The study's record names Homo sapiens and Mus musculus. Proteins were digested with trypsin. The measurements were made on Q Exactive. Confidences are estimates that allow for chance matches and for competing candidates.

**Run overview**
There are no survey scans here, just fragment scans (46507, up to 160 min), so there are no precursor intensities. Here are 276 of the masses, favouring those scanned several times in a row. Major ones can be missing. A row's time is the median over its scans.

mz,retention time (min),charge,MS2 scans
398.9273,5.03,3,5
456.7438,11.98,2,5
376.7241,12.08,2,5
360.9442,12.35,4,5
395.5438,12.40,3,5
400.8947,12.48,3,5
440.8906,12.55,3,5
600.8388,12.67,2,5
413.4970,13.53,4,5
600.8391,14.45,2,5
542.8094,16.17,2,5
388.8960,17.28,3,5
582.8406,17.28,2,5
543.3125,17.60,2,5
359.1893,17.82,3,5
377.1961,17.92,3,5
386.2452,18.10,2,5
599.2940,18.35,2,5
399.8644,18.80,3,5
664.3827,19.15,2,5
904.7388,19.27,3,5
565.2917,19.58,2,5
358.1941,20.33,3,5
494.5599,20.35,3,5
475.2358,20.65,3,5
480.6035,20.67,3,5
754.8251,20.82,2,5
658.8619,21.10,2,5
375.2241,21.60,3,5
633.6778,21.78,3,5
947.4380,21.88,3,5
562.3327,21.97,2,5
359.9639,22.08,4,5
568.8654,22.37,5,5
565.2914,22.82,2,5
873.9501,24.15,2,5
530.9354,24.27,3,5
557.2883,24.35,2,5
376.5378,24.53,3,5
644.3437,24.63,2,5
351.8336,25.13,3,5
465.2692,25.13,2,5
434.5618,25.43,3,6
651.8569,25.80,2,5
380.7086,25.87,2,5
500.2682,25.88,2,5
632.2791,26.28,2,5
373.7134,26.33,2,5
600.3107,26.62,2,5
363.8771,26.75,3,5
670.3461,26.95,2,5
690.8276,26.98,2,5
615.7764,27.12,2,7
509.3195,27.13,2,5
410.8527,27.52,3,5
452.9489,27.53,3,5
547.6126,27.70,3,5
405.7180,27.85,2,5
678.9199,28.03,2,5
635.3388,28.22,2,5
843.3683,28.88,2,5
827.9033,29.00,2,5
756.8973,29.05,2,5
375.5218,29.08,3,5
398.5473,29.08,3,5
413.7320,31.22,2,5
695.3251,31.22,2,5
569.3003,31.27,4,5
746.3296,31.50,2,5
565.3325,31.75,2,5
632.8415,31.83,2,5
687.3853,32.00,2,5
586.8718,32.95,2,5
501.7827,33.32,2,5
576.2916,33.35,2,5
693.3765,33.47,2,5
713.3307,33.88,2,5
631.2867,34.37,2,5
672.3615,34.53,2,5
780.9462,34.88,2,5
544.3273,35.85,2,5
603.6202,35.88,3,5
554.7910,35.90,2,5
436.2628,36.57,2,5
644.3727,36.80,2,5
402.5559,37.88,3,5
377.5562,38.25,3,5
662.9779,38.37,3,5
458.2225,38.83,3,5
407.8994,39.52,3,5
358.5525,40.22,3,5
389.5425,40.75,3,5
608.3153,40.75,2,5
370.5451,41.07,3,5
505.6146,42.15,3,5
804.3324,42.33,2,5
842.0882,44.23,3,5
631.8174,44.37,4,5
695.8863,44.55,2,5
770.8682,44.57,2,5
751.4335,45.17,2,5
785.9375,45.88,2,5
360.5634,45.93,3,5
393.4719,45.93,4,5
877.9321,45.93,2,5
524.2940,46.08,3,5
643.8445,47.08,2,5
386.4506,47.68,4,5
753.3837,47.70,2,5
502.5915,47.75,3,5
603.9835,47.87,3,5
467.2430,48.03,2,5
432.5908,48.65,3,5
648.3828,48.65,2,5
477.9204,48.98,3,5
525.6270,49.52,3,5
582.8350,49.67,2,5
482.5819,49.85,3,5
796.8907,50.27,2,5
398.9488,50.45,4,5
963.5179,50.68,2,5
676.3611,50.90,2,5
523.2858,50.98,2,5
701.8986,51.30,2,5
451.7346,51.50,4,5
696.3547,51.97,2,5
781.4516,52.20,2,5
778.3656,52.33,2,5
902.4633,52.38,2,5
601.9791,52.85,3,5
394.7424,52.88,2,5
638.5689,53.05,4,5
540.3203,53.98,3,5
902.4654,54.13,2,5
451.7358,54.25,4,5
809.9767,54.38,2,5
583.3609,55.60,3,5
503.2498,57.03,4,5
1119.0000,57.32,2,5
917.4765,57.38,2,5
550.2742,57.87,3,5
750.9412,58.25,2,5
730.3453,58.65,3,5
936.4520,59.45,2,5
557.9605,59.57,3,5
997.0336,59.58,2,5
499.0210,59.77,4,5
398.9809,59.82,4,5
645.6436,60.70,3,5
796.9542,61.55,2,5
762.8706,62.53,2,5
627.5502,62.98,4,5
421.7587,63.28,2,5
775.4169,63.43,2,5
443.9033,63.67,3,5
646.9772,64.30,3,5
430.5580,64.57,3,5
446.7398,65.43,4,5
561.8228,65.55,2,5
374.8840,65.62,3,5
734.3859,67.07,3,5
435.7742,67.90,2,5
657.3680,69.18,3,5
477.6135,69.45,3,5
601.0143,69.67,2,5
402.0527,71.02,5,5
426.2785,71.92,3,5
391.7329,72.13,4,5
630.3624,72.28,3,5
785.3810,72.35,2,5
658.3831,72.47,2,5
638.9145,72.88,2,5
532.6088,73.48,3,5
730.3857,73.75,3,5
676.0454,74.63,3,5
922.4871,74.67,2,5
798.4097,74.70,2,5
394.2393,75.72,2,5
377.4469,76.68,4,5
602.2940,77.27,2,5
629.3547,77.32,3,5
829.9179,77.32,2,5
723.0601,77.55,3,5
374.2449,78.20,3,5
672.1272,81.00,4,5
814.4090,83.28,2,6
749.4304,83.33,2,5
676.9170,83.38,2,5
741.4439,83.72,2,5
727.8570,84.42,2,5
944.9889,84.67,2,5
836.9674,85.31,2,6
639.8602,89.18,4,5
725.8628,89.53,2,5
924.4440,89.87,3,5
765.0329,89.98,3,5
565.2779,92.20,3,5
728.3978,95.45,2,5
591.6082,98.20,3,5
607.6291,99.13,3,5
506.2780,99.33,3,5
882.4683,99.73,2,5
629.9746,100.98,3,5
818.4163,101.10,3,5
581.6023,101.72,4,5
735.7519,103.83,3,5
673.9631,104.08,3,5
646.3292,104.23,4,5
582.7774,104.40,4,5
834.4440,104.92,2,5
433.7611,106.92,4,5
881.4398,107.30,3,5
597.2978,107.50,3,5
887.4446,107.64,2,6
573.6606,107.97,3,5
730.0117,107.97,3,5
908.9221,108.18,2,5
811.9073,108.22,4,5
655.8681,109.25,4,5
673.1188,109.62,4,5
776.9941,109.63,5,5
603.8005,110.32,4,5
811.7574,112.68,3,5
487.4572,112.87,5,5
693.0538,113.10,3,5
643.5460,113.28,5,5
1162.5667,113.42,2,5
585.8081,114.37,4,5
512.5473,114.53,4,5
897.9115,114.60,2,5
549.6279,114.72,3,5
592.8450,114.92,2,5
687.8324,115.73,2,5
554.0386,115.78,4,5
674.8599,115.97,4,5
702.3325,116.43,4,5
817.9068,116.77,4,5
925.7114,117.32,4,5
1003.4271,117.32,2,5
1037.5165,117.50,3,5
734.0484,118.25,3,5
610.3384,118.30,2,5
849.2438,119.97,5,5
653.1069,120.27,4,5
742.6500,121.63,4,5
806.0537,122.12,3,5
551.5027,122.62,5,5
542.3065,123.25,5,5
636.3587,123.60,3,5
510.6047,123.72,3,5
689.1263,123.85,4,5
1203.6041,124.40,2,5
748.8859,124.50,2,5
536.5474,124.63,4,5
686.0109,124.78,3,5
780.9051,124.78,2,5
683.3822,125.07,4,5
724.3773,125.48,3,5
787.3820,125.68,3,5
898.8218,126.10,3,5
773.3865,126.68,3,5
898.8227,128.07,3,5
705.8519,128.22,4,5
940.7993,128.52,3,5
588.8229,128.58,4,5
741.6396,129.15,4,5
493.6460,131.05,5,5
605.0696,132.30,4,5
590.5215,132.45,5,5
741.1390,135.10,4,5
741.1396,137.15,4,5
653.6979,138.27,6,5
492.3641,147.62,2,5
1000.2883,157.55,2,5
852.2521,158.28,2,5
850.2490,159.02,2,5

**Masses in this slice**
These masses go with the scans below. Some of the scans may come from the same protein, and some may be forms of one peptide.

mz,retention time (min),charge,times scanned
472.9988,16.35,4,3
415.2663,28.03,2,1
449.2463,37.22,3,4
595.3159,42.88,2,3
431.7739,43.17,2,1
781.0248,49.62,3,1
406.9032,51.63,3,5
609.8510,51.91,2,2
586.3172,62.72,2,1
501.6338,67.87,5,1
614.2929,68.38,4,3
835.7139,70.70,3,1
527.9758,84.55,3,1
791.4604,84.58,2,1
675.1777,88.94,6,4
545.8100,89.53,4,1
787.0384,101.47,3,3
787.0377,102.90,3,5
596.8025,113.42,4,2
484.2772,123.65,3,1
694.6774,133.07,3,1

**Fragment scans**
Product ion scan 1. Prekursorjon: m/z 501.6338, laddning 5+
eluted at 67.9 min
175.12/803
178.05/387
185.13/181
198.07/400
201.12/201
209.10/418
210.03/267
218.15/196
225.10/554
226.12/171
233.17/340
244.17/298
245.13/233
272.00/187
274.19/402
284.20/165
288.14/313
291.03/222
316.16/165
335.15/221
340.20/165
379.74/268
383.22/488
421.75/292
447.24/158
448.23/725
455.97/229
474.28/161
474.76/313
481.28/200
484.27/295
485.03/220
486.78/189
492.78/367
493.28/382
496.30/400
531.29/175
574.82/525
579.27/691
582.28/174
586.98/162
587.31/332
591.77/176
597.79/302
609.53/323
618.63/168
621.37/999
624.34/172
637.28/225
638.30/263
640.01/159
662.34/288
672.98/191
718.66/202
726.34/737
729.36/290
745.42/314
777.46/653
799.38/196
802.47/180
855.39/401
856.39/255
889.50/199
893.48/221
Top candidate: AAAHHYGAQC[+57.0215]DKPNKEFMLC[+57.0215]R [0.99]
Peak identities: y1 (175.12), y2 (335.15), y3 (448.23), y4 (579.27), y5 (726.34), y6 (855.39), y9++ (597.79), y12++ (799.38), y15+++ (618.63), y16+++ (672.98), y17+++ (718.66), int KPN (340.20)

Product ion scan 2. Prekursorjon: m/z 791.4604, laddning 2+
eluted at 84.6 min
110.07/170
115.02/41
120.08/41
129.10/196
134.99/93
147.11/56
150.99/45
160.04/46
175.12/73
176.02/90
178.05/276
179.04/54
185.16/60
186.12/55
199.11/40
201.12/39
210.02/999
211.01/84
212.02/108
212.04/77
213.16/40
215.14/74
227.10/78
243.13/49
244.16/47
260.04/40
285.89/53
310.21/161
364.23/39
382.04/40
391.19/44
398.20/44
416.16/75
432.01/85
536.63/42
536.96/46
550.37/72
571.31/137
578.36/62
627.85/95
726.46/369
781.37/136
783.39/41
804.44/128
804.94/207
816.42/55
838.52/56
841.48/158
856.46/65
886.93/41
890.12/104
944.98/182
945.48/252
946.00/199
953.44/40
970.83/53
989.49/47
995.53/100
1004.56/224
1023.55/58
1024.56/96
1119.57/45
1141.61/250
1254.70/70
Top candidate: LTLLHYDPVVKQR [0.99]
Peak identities: y1 (175.12), y6 (726.46), y7 (841.48), y8 (1004.56), y9 (1141.61), y9++ (571.31), y10 (1254.70), y10++ (627.85), b2 (215.14), b5 (578.36), b7 (856.46), b3-H2O (310.21), a5 (550.37), int LLH (364.23), int HYD (416.16), imm. H (110.07)

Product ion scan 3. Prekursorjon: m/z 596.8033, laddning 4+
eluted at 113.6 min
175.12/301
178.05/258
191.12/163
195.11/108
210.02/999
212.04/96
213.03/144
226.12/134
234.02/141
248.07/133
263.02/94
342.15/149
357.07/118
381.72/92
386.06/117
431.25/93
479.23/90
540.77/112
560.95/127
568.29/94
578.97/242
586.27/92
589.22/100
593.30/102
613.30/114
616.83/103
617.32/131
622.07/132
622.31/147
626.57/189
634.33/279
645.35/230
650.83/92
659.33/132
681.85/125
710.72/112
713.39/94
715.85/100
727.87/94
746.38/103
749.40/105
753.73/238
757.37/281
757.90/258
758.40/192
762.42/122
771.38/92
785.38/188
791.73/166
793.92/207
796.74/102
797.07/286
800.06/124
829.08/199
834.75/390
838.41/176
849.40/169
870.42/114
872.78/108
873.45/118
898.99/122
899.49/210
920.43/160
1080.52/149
Top candidate: SC[+57.0215]FGHPLAPQALEDVKTVVC[+57.0215]R [0.90]
Peak identities: y1 (175.12), y5 (634.33), y6 (762.42), y6++ (381.72), y7++ (431.25), y11++ (645.35), y13++ (757.90), b2 (248.07), b5 (589.22)

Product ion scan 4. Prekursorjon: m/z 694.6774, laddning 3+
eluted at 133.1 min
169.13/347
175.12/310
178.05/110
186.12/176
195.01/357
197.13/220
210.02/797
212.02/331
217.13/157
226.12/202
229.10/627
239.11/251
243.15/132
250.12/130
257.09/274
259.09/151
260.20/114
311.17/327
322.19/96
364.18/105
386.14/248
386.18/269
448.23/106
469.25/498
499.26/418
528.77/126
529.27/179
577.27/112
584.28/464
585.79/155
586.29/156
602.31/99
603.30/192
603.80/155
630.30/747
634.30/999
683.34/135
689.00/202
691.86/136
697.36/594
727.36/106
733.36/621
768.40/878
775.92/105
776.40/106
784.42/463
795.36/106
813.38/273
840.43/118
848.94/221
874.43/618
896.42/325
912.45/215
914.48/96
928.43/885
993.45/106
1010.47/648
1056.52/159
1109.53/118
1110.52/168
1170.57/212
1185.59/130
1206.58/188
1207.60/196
Top candidate: C[+39.9949]LEEGKLVNKC[+57.0215]ALDFFR [0.75]
Peak identities: y1 (175.12), y2 (322.19), y3 (469.25), y4 (584.28), y5 (697.36), y6 (768.40), y7 (928.43), y8 (1056.52), y8++ (528.77), y9 (1170.57), y9++ (585.79), y11++ (691.86), y13++ (784.42), y14++ (848.94), b2 (257.09), b3 (386.14), b7 (813.38), b8 (912.45), y9-NH3++ (577.27), y11-NH3++ (683.34), y14-NH3++ (840.43), b7-H2O (795.36), a2 (229.10), precursor-NH3+++ (689.00), int GK (186.12), int EE (259.09), y9++ M+1 (586.29)

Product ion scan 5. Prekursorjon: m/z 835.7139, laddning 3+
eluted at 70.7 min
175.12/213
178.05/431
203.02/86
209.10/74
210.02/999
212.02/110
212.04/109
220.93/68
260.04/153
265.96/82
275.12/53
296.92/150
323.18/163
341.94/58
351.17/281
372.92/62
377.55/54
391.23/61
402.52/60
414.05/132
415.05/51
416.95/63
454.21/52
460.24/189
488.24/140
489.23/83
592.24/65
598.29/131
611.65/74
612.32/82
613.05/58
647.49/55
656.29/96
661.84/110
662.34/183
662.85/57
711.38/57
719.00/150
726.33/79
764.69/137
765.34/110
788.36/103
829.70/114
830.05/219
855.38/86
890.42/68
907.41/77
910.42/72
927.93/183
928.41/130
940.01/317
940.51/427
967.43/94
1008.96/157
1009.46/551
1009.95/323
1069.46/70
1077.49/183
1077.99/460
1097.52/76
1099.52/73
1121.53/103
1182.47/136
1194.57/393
Top candidate: AAAHHYGAQC[+57.0215]DKPNKEFMLC[+57.0215]R as its M+1 isotope [0.85]
Peak identities: y1 (175.12), y5 (726.33), y6 (855.38), y8 (1097.52), y9 (1194.57), y10++ (661.84), y16++ (1008.96), y17++ (1077.49), b4 (351.17), b5 (488.24), b9 (907.41), b9++ (454.21), b11 (1182.47), a4 (323.18), a5 (460.24), precursor-NH3+++ (829.70), y10++ M+1 (662.34), y16++ M+1 (1009.46), y17++ M+1 (1077.99)

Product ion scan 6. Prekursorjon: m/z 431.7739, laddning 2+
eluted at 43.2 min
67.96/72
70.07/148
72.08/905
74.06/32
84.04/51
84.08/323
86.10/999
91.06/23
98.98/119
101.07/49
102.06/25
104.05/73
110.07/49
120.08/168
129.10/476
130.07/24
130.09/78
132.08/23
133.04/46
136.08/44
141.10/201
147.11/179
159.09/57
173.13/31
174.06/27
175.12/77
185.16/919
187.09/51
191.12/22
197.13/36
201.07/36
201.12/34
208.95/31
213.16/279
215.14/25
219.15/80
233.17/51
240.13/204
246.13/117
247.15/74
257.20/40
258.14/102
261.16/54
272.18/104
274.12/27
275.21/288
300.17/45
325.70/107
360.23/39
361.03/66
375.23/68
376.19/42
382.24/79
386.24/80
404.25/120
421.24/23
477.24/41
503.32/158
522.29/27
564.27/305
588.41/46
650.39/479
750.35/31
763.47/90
Top candidate: VLFVEKK [0.99]
Peak identities: y1 (147.11), y2 (275.21), y3 (404.25), y4 (503.32), y5 (650.39), y5++ (325.70), y6 (763.47), y6++ (382.24), b2 (213.16), b3 (360.23), y1-H2O (129.10), y1-NH3 (130.09), y2-H2O (257.20), y3-H2O (386.24), a2 (185.16), int FV-CO (219.15), int LF-CO (233.17), int EK-H2O (240.13), int FV (247.15), int EK (258.14), int LF (261.16), int FVE (376.19), imm. V (72.08), imm. E-H2O (84.04), imm. K-NH3 (84.08), imm. L/I (86.10), imm. E (102.06), imm. F (120.08)

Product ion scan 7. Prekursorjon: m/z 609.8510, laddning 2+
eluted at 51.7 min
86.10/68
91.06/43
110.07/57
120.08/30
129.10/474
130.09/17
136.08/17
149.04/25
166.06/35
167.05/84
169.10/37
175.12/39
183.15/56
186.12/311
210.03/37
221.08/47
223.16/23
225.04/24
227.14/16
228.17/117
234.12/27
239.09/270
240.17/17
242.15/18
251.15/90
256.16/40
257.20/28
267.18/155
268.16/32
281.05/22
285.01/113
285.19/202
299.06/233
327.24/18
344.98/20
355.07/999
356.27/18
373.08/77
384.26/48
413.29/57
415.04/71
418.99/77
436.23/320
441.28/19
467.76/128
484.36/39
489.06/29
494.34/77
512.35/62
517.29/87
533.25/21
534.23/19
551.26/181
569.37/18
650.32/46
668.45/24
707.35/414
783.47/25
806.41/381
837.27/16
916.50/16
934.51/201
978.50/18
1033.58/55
Top candidate: KIAKAGQEFAR [0.50]
Peak identities: y1 (175.12), y5 (650.32), y6 (707.35), b5 (512.35), b6 (569.37), b6++ (285.19), b5-H2O (494.34), a5 (484.36), imm. L/I (86.10), imm. F (120.08)

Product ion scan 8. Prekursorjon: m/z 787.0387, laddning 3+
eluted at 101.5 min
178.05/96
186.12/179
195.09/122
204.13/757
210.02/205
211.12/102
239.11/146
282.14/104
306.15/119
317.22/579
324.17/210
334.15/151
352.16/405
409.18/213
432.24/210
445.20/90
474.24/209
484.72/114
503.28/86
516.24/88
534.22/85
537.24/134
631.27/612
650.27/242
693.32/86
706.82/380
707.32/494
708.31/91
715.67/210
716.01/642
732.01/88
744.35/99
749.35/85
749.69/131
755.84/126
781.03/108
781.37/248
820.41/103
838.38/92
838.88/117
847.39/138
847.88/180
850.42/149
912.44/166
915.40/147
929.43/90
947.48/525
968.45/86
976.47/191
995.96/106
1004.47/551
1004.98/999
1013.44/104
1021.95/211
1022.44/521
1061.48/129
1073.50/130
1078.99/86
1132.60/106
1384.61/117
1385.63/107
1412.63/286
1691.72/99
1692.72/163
Top candidate: KAHNIEDDSRMN[+0.9840]PEFADQIK [0.25]; KAHN[+0.9840]IEDDSRMNPEFADQIK [0.25]
Positional isomers that this scan does not fully resolve.
Peak identities (best match): y4 (503.28), y7 (850.42), y8 (947.48), y8++ (474.24), b12 (1412.63), b12++ (706.82), precursor-H2O+++ (781.03), precursor-NH3+++ (781.37), b12++ M+1 (707.32)

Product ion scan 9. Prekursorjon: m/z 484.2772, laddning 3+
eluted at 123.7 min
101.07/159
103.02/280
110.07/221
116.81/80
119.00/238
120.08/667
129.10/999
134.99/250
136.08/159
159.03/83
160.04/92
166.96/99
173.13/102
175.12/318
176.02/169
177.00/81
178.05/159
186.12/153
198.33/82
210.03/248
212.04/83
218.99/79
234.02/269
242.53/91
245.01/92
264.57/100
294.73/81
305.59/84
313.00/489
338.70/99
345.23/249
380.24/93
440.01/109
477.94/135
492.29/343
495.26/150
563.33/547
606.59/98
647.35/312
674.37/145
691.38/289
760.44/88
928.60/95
Top candidate: GVGKSAFLQAFLGR [0.90]
Peak identities: y1 (175.12), y3 (345.23), y4 (492.29), y5 (563.33), y6 (691.38), b7 (647.35), b8 (760.44), y6-NH3 (674.37), a2 (129.10), a3 (186.12), imm. Q (101.07), imm. F (120.08)

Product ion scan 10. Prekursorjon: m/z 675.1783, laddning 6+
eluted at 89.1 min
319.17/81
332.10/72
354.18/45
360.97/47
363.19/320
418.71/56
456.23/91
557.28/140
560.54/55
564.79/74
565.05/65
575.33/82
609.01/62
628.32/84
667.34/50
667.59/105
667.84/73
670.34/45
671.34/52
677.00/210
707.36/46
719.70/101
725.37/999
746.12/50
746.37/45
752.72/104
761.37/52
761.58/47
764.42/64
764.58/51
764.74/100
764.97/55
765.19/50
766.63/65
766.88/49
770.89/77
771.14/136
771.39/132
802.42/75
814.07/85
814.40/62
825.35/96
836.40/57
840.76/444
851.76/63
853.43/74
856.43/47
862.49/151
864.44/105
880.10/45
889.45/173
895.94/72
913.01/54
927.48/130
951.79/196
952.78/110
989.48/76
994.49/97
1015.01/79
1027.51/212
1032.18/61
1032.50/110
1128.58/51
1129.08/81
Top candidate: VKTDRPLPENPYHSRPRPDPSPEIEGDLQPATHGSR [0.90]
Peak identities: y3 (319.17), y4 (456.23), y5 (557.28), y6 (628.32), y7 (725.37), y7++ (363.19), y8 (853.43), y17++ (895.94), b19++ (1128.58), b19+++ (752.72), b23+++ (889.45), b27+++ (1027.51), y7-H2O (707.36), y7-H2O++ (354.18), y8-NH3 (836.40), y8-NH3++ (418.71), y14-H2O++ (746.37), b19++ M+1 (1129.08)

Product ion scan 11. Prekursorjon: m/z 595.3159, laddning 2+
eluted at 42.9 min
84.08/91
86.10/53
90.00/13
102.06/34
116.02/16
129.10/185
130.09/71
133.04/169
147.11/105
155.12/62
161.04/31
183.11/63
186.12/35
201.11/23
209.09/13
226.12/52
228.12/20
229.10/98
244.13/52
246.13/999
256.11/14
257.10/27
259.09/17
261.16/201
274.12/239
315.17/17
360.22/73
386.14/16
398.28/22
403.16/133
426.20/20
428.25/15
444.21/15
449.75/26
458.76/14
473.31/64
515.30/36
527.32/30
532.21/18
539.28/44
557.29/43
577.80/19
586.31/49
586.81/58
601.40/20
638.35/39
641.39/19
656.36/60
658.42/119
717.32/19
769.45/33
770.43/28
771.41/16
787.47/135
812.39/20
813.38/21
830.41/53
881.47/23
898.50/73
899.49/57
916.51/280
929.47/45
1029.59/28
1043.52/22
Top candidate: C[+57.0215]LEEGKLVNK [0.99]
Peak identities: y1 (147.11), y2 (261.16), y3 (360.22), y4 (473.31), y5 (601.40), y6 (658.42), y7 (787.47), y8 (916.51), y8++ (458.76), y9 (1029.59), y9++ (515.30), b2 (274.12), b3 (403.16), b4 (532.21), b6 (717.32), b7 (830.41), b8 (929.47), b9 (1043.52), y1-H2O (129.10), y1-NH3 (130.09), y2-NH3 (244.13), y6-NH3 (641.39), y7-H2O (769.45), y8-H2O (898.50), y8-NH3 (899.49), y8-H2O++ (449.75), b2-H2O (256.11), b7-H2O (812.39), b7-NH3 (813.38), a1 (133.04), a2 (246.13), precursor-H2O++ (586.31), precursor-NH3++ (586.81), int GK (186.12), int EE (259.09), int EGK (315.17), int GKLV (398.28), int EGKL (428.25), int EEGK (444.21), imm. K-NH3 (84.08), imm. L/I (86.10), imm. E (102.06)

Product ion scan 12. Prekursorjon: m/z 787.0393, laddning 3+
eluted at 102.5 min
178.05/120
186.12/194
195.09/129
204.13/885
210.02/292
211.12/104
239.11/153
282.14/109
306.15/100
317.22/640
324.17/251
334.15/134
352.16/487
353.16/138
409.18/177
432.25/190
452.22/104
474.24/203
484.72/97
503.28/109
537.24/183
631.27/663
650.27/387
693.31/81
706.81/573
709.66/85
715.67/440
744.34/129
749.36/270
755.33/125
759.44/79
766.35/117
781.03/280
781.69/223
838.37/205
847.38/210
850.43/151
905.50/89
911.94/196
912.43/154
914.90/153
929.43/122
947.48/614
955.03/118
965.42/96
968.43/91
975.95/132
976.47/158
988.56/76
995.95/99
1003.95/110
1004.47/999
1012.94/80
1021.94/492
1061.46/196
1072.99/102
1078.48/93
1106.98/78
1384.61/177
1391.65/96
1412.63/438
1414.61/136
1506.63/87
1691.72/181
Top candidate: KAHN[+0.9840]IEDDSRMNPEFADQIK [0.60]; KAHNIEDDSRMN[+0.9840]PEFADQIK [0.05]
Positional isomers that this scan does not fully resolve.
Peak identities (best match): y4 (503.28), y7 (850.43), y8 (947.48), y8++ (474.24), b4 (452.22), b12 (1412.63), b12++ (706.81), b13++ (755.33), b19++ (1106.98), a12 (1384.61), precursor-H2O+++ (781.03)

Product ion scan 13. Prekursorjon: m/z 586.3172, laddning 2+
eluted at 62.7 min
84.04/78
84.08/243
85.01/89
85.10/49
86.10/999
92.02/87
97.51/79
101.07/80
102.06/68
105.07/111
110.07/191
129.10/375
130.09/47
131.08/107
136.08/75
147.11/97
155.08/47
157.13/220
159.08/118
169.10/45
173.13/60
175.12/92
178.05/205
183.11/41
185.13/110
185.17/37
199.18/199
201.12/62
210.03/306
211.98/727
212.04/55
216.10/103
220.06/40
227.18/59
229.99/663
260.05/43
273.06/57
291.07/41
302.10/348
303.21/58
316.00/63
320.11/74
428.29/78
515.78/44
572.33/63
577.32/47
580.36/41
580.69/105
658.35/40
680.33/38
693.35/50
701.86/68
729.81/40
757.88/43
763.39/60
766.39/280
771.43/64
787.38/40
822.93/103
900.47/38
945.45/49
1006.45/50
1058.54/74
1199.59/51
Top candidate: unidentified

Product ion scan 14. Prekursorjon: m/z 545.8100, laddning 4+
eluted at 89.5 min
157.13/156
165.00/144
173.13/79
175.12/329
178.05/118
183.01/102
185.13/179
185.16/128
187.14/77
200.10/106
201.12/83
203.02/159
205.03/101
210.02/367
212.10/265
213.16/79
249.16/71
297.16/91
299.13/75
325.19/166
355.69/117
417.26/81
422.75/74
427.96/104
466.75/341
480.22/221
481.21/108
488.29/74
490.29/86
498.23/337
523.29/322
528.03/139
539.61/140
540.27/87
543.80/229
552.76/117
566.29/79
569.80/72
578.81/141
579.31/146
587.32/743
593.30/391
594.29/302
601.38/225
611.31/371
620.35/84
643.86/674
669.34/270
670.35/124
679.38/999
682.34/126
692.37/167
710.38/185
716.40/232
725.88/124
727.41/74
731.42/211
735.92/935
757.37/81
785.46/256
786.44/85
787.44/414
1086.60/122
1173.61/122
Top candidate: QASPNIVIALSGNKADLANKR [0.99]
Peak identities: y1 (175.12), y3 (417.26), y4 (488.29), y5 (601.38), y6 (716.40), y7 (787.44), y10 (1086.60), y10++ (543.80), y11++ (587.32), y12++ (643.86), y13++ (679.38), y14++ (735.92), y15++ (785.46), b2 (200.10), b5 (498.23), b6 (611.31), b7 (710.38), y11-NH3++ (578.81), y14-NH3++ (727.41), b5-H2O (480.22), b5-NH3 (481.21), b6-H2O (593.30), b6-NH3 (594.29), b7-H2O (692.37), int IA-CO (157.13), int LS-CO (173.13), int IA (185.13), int IV-CO (185.16), int LS (201.12), int PN (212.10), int IV (213.16), int SPN (299.13), int PNI (325.19), y11-NH3++ M+1 (579.31)

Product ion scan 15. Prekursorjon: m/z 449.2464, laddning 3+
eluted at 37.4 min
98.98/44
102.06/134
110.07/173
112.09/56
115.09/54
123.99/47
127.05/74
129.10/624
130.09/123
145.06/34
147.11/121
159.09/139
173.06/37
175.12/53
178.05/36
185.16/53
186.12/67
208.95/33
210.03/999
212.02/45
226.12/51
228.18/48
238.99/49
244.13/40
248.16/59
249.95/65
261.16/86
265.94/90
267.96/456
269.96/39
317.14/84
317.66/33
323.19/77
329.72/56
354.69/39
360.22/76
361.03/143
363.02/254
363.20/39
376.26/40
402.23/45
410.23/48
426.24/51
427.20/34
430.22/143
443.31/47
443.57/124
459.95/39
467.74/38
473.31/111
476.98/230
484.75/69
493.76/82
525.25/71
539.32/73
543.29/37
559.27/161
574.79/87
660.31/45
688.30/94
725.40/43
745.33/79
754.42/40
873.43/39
Compared with scan 11, the neutral mass is about 156.10 Da heavier. The peaks in common include that scan's y1, y2, y3 and y4. Shifted by that mass: scan 11's b2 to 430.22 (b3 here), b3 to 559.27 (b4 here), b4 to 688.30 (b5 here), b6 to 873.43 (b7 here).
Top candidate: RC[+57.0215]LEEGKLVNK [0.99]
Peak identities: y1 (147.11), y2 (261.16), y3 (360.22), y4 (473.31), y6++ (329.72), b2 (317.14), b3 (430.22), b4 (559.27), b5 (688.30), b6 (745.33), b7 (873.43), b8++ (493.76), b9++ (543.29), y1-H2O (129.10), y1-NH3 (130.09), y2-NH3 (244.13), b8-H2O++ (484.75), a3 (402.23), a5 (660.31), precursor-NH3+++ (443.57), imm. E (102.06), imm. R-NH3 (112.09)

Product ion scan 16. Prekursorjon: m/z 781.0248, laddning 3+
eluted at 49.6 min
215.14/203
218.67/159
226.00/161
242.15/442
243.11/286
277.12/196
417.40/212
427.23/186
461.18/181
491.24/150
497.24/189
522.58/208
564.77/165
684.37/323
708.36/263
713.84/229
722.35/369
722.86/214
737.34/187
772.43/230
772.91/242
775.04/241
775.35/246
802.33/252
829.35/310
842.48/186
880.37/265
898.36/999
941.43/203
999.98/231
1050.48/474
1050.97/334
Top candidate: LQGQKEPGDQGPAHPPGADMSHS [0.90]
Peak identities: y2 (243.11), y4 (461.18), y9 (898.36), y17++ (829.35), y21++ (1050.48), b2 (242.15), b4 (427.23), b6 (684.37), b14++ (722.35), y9-H2O (880.37), b14-NH3++ (713.84), precursor-NH3+++ (775.35)

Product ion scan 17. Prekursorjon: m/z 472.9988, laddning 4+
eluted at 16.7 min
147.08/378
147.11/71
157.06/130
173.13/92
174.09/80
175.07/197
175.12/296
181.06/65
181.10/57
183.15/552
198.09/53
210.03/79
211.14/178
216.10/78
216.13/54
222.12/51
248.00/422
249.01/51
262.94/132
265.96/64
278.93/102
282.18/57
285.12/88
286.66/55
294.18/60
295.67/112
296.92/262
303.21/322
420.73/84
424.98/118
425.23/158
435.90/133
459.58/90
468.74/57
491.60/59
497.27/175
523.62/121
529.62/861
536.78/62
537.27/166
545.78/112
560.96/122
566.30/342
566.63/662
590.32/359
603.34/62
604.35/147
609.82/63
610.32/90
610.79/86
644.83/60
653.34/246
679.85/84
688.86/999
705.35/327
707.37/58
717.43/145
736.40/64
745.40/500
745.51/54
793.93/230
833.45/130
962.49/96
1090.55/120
Top candidate: SSQPLASKQEKDGTEKR [0.99]
Peak identities: y1 (175.12), y2 (303.21), y5 (590.32), y5++ (295.67), y6 (705.35), y7 (833.45), y8 (962.49), y9 (1090.55), y9++ (545.78), y10++ (609.82), y11++ (653.34), y11+++ (435.90), y12++ (688.86), y12+++ (459.58), y13++ (745.40), y13+++ (497.27), y14++ (793.93), y14+++ (529.62), b2 (175.07), y5-H2O++ (286.66), y9-NH3++ (537.27), y11-NH3++ (644.83), y12-H2O++ (679.85), y13-H2O++ (736.40), b2-H2O (157.06), b3-H2O (285.12), a2 (147.08), precursor-NH3++++ (468.74), int PL-CO (183.15), int SQ-H2O (198.09), int PL (211.14), int SQ (216.10), int SK (216.13), int PLA (282.18), y10++ M+1 (610.32)

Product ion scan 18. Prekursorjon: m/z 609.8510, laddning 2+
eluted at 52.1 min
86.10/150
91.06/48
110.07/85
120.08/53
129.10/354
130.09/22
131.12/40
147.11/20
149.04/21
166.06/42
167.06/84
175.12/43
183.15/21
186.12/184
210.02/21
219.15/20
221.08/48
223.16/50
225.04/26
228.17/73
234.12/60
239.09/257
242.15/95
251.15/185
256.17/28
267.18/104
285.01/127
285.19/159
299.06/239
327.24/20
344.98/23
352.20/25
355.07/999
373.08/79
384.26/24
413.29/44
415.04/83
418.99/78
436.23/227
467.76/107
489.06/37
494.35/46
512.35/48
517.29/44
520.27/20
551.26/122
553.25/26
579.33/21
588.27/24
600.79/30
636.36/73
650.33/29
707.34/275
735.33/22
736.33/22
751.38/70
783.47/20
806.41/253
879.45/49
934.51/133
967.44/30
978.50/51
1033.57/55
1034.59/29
Top candidate: KIAKAGQEFAR [0.60]
Peak identities: y1 (175.12), y5 (650.33), y6 (707.34), b5 (512.35), b6++ (285.19), b5-H2O (494.35), imm. L/I (86.10), imm. F (120.08)

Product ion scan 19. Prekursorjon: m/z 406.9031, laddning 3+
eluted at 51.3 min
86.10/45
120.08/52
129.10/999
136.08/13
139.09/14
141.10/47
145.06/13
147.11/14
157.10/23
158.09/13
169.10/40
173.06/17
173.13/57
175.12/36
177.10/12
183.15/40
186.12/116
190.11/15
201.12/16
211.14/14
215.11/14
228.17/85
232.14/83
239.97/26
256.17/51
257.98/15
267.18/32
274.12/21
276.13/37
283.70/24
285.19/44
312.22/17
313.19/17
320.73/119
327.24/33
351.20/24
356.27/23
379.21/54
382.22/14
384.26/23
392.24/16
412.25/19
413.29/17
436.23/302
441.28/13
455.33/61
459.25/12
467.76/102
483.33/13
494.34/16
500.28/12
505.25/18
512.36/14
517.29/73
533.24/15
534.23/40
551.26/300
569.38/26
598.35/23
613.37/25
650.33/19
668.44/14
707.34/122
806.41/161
Top candidate: KIAKAGQEFAR [0.90]
Peak identities: y1 (175.12), y5 (650.33), y6 (707.34), b5 (512.36), b6 (569.38), b6++ (285.19), y1-NH3 (158.09), b5-H2O (494.34), imm. L/I (86.10), imm. F (120.08)

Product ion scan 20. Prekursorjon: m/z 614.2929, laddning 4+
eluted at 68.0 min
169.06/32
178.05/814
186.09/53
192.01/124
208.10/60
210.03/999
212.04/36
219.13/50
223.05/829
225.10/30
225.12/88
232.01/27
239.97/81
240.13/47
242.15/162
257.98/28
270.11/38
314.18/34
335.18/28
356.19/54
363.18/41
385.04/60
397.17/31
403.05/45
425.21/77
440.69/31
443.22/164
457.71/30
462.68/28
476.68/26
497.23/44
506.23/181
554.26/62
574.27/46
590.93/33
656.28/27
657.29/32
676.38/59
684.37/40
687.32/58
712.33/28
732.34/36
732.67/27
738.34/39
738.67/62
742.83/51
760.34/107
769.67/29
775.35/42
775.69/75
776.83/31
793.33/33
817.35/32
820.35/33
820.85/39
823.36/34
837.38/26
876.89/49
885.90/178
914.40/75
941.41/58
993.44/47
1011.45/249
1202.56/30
Relative to scan 16, this peptide measures about 113.09 Da heavier. Recurring here: scan 16's b2 and b6. Moved by the same mass, divided by the ion's charge: that scan's y2 to 356.19 (y3 here), y4 to 574.27 (y5 here), y9 to 1011.45 (y10 here), y17++ to 885.90 (y18++ here).
Top candidate: LQGQKEPGDQGPAHPPGADMSHSL [0.99]
Peak identities: y2 (219.13), y3 (356.19), y4 (443.22), y5 (574.27), y7 (760.34), y8 (817.35), y9 (914.40), y9++ (457.71), y10 (1011.45), y10++ (506.23), y14++ (687.32), y17++ (837.38), y18++ (885.90), y18+++ (590.93), y22+++ (738.34), b2 (242.15), b6 (684.37), y4-H2O (425.21), y10-H2O (993.44), y10-H2O++ (497.23), y15-NH3++ (742.83), y18-H2O++ (876.89), y19-H2O++ (941.41), b2-NH3 (225.12), int PGD (270.11), int GQK (314.18), int GPAH (363.18), y22+++ M+1 (738.67)

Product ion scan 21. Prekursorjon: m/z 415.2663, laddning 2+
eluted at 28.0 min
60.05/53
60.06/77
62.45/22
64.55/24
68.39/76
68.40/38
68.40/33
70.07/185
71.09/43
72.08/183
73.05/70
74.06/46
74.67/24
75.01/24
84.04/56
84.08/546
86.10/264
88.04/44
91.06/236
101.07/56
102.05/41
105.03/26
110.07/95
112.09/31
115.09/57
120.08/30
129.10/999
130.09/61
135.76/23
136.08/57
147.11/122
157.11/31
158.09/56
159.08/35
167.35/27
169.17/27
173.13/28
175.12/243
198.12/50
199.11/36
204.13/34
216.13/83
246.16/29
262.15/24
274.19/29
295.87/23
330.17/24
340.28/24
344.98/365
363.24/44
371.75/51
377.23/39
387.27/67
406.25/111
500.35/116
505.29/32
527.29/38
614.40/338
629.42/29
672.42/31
Top candidate: SKNILVR [0.99]
Peak identities: y1 (175.12), y2 (274.19), y3 (387.27), y4 (500.35), y5 (614.40), y6++ (371.75), b2 (216.13), b3 (330.17), y1-H2O (157.11), y1-NH3 (158.09), y6-NH3++ (363.24), b2-H2O (198.12), b2-NH3 (199.11), a1 (60.05), imm. V (72.08), imm. K-NH3 (84.08), imm. L/I (86.10), imm. R-NH3 (112.09)

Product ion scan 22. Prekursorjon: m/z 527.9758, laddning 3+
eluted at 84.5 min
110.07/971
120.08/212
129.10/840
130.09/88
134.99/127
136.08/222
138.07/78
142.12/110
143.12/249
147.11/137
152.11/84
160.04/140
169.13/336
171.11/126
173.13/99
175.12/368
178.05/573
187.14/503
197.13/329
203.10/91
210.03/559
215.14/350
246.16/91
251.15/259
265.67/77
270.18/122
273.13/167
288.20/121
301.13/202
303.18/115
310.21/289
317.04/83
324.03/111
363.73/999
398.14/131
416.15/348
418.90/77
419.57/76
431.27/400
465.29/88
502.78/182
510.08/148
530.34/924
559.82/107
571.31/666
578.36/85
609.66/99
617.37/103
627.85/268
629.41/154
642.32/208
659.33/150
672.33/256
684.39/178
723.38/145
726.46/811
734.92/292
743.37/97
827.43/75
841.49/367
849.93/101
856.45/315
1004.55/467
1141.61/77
The same neutral mass as scan 2, at another charge and at about the same time. Recurring here: scan 2's b7, y1, y6, y7, y8, y9, y9++ and y10++.
Top candidate: LTLLHYDPVVKQR [0.99]
Peak identities: y1 (175.12), y2 (303.18), y3 (431.27), y4 (530.34), y4++ (265.67), y5 (629.41), y6 (726.46), y6++ (363.73), y7 (841.49), y8 (1004.55), y8++ (502.78), y9 (1141.61), y9++ (571.31), y10++ (627.85), y10+++ (418.90), y11++ (684.39), y12++ (734.92), b2 (215.14), b5 (578.36), b7 (856.45), b2-H2O (197.13), b3-H2O (310.21), a2 (187.14), int LH (251.15), int HY-CO (273.13), int HY (301.13), int HYD (416.15), imm. H (110.07), imm. Y (136.08)

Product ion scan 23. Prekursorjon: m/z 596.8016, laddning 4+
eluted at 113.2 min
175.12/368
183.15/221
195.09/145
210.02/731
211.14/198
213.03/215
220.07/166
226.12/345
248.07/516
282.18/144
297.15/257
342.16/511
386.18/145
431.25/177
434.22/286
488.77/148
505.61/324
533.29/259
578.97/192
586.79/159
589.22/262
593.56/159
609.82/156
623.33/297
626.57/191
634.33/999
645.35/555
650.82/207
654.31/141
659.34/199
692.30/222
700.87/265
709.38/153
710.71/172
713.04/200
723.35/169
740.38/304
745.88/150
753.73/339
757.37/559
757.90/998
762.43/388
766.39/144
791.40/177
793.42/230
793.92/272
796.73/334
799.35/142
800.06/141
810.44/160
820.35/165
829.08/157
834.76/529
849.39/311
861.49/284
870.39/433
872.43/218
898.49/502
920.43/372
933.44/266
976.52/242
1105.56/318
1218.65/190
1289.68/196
Same precursor as scan 3 and at about the same time. Shared peaks include scan 3's b2, b5, y1, y5, y6, y7++, y11++ and y13++.
Top candidate: SC[+57.0215]FGHPLAPQALEDVKTVVC[+57.0215]R [0.99]
Peak identities: y1 (175.12), y3 (434.22), y4 (533.29), y5 (634.33), y6 (762.43), y7 (861.49), y7++ (431.25), y8 (976.52), y8++ (488.77), y9 (1105.56), y10 (1218.65), y10++ (609.82), y11 (1289.68), y11++ (645.35), y12++ (709.38), y13++ (757.90), y13+++ (505.61), y14++ (793.42), y16++ (898.49), y19+++ (713.04), y20+++ (766.39), b2 (248.07), b5 (589.22), b7 (799.35), b8 (870.39), y12-NH3++ (700.87), a2 (220.07), int PL-CO (183.15), int GH (195.09), int PL (211.14), int PQ (226.12), int PLA (282.18), int APQ (297.15), int FGH (342.16), int PQALED (654.31), y14++ M+1 (793.92)

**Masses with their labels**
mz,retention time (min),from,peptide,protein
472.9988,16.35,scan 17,SSQPLASKQEKDGTEKR,HMGA1
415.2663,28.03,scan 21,SKNILVR,MRPL33
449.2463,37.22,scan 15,RC[+57.0215]LEEGKLVNK,NDUFA8
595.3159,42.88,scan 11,C[+57.0215]LEEGKLVNK,NDUFA8
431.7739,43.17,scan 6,VLFVEKK,MRPL33
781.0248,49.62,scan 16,LQGQKEPGDQGPAHPPGADMSHS,MRPS2
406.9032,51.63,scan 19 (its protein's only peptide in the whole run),KIAKAGQEFAR,POGLUT2 (rests on one peptide)
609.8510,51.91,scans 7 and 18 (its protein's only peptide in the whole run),KIAKAGQEFAR (uncertain),"POGLUT2, if the peptide is right (rests on one peptide)"
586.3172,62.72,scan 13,unknown,-
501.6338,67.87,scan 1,AAAHHYGAQC[+57.0215]DKPNKEFMLC[+57.0215]R,NDUFA8
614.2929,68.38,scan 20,LQGQKEPGDQGPAHPPGADMSHSL,MRPS2
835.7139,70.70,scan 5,AAAHHYGAQC[+57.0215]DKPNKEFMLC[+57.0215]R as its M+1 isotope,NDUFA8
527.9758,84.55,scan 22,LTLLHYDPVVKQR,MRPL33
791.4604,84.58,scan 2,LTLLHYDPVVKQR,MRPL33
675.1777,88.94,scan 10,VKTDRPLPENPYHSRPRPDPSPEIEGDLQPATHGSR,NDUFA8
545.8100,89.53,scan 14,QASPNIVIALSGNKADLANKR,RAB5A
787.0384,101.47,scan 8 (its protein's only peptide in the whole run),KAHNIEDDSRMN[+0.9840]PEFADQIK (only a guess),"ERC2, if the peptide is right (rests on one peptide)"
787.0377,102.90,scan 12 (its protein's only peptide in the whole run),KAHN[+0.9840]IEDDSRMNPEFADQIK (uncertain),"ERC2, if the peptide is right (rests on one peptide)"
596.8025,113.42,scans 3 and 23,SC[+57.0215]FGHPLAPQALEDVKTVVC[+57.0215]R,RHOT2
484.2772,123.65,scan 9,GVGKSAFLQAFLGR,RHOT2
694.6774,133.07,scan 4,C[+39.9949]LEEGKLVNKC[+57.0215]ALDFFR (uncertain),"NDUFA8, if the peptide is right"

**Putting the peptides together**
- Scans 1, 5, 10, 11 and 15: 4 peptides of NADH dehydrogenase [ubiquinone] 1 alpha subcomplex subunit 8 (NDUFA8, P51970). These scans cover residues 27-47, 55-65 and 131-166 of its 172 residues. Scan 4 may belong here too.
- Scans 2, 6, 21 and 22: 3 peptides of Large ribosomal subunit protein bL33m (MRPL33, O75394). These scans cover residues 13-19 and 41-60 of its 65 residues.
- Scans 3, 9 and 23: 2 peptides of Mitochondrial Rho GTPase 2 (RHOT2, Q8IXI1). These scans cover residues 215-235 and 426-439 of its 618 residues.
- Scans 16 and 20: 2 peptides of Small ribosomal subunit protein uS2m (MRPS2, Q9Y399). These scans cover residues 273-296 of its 296 residues.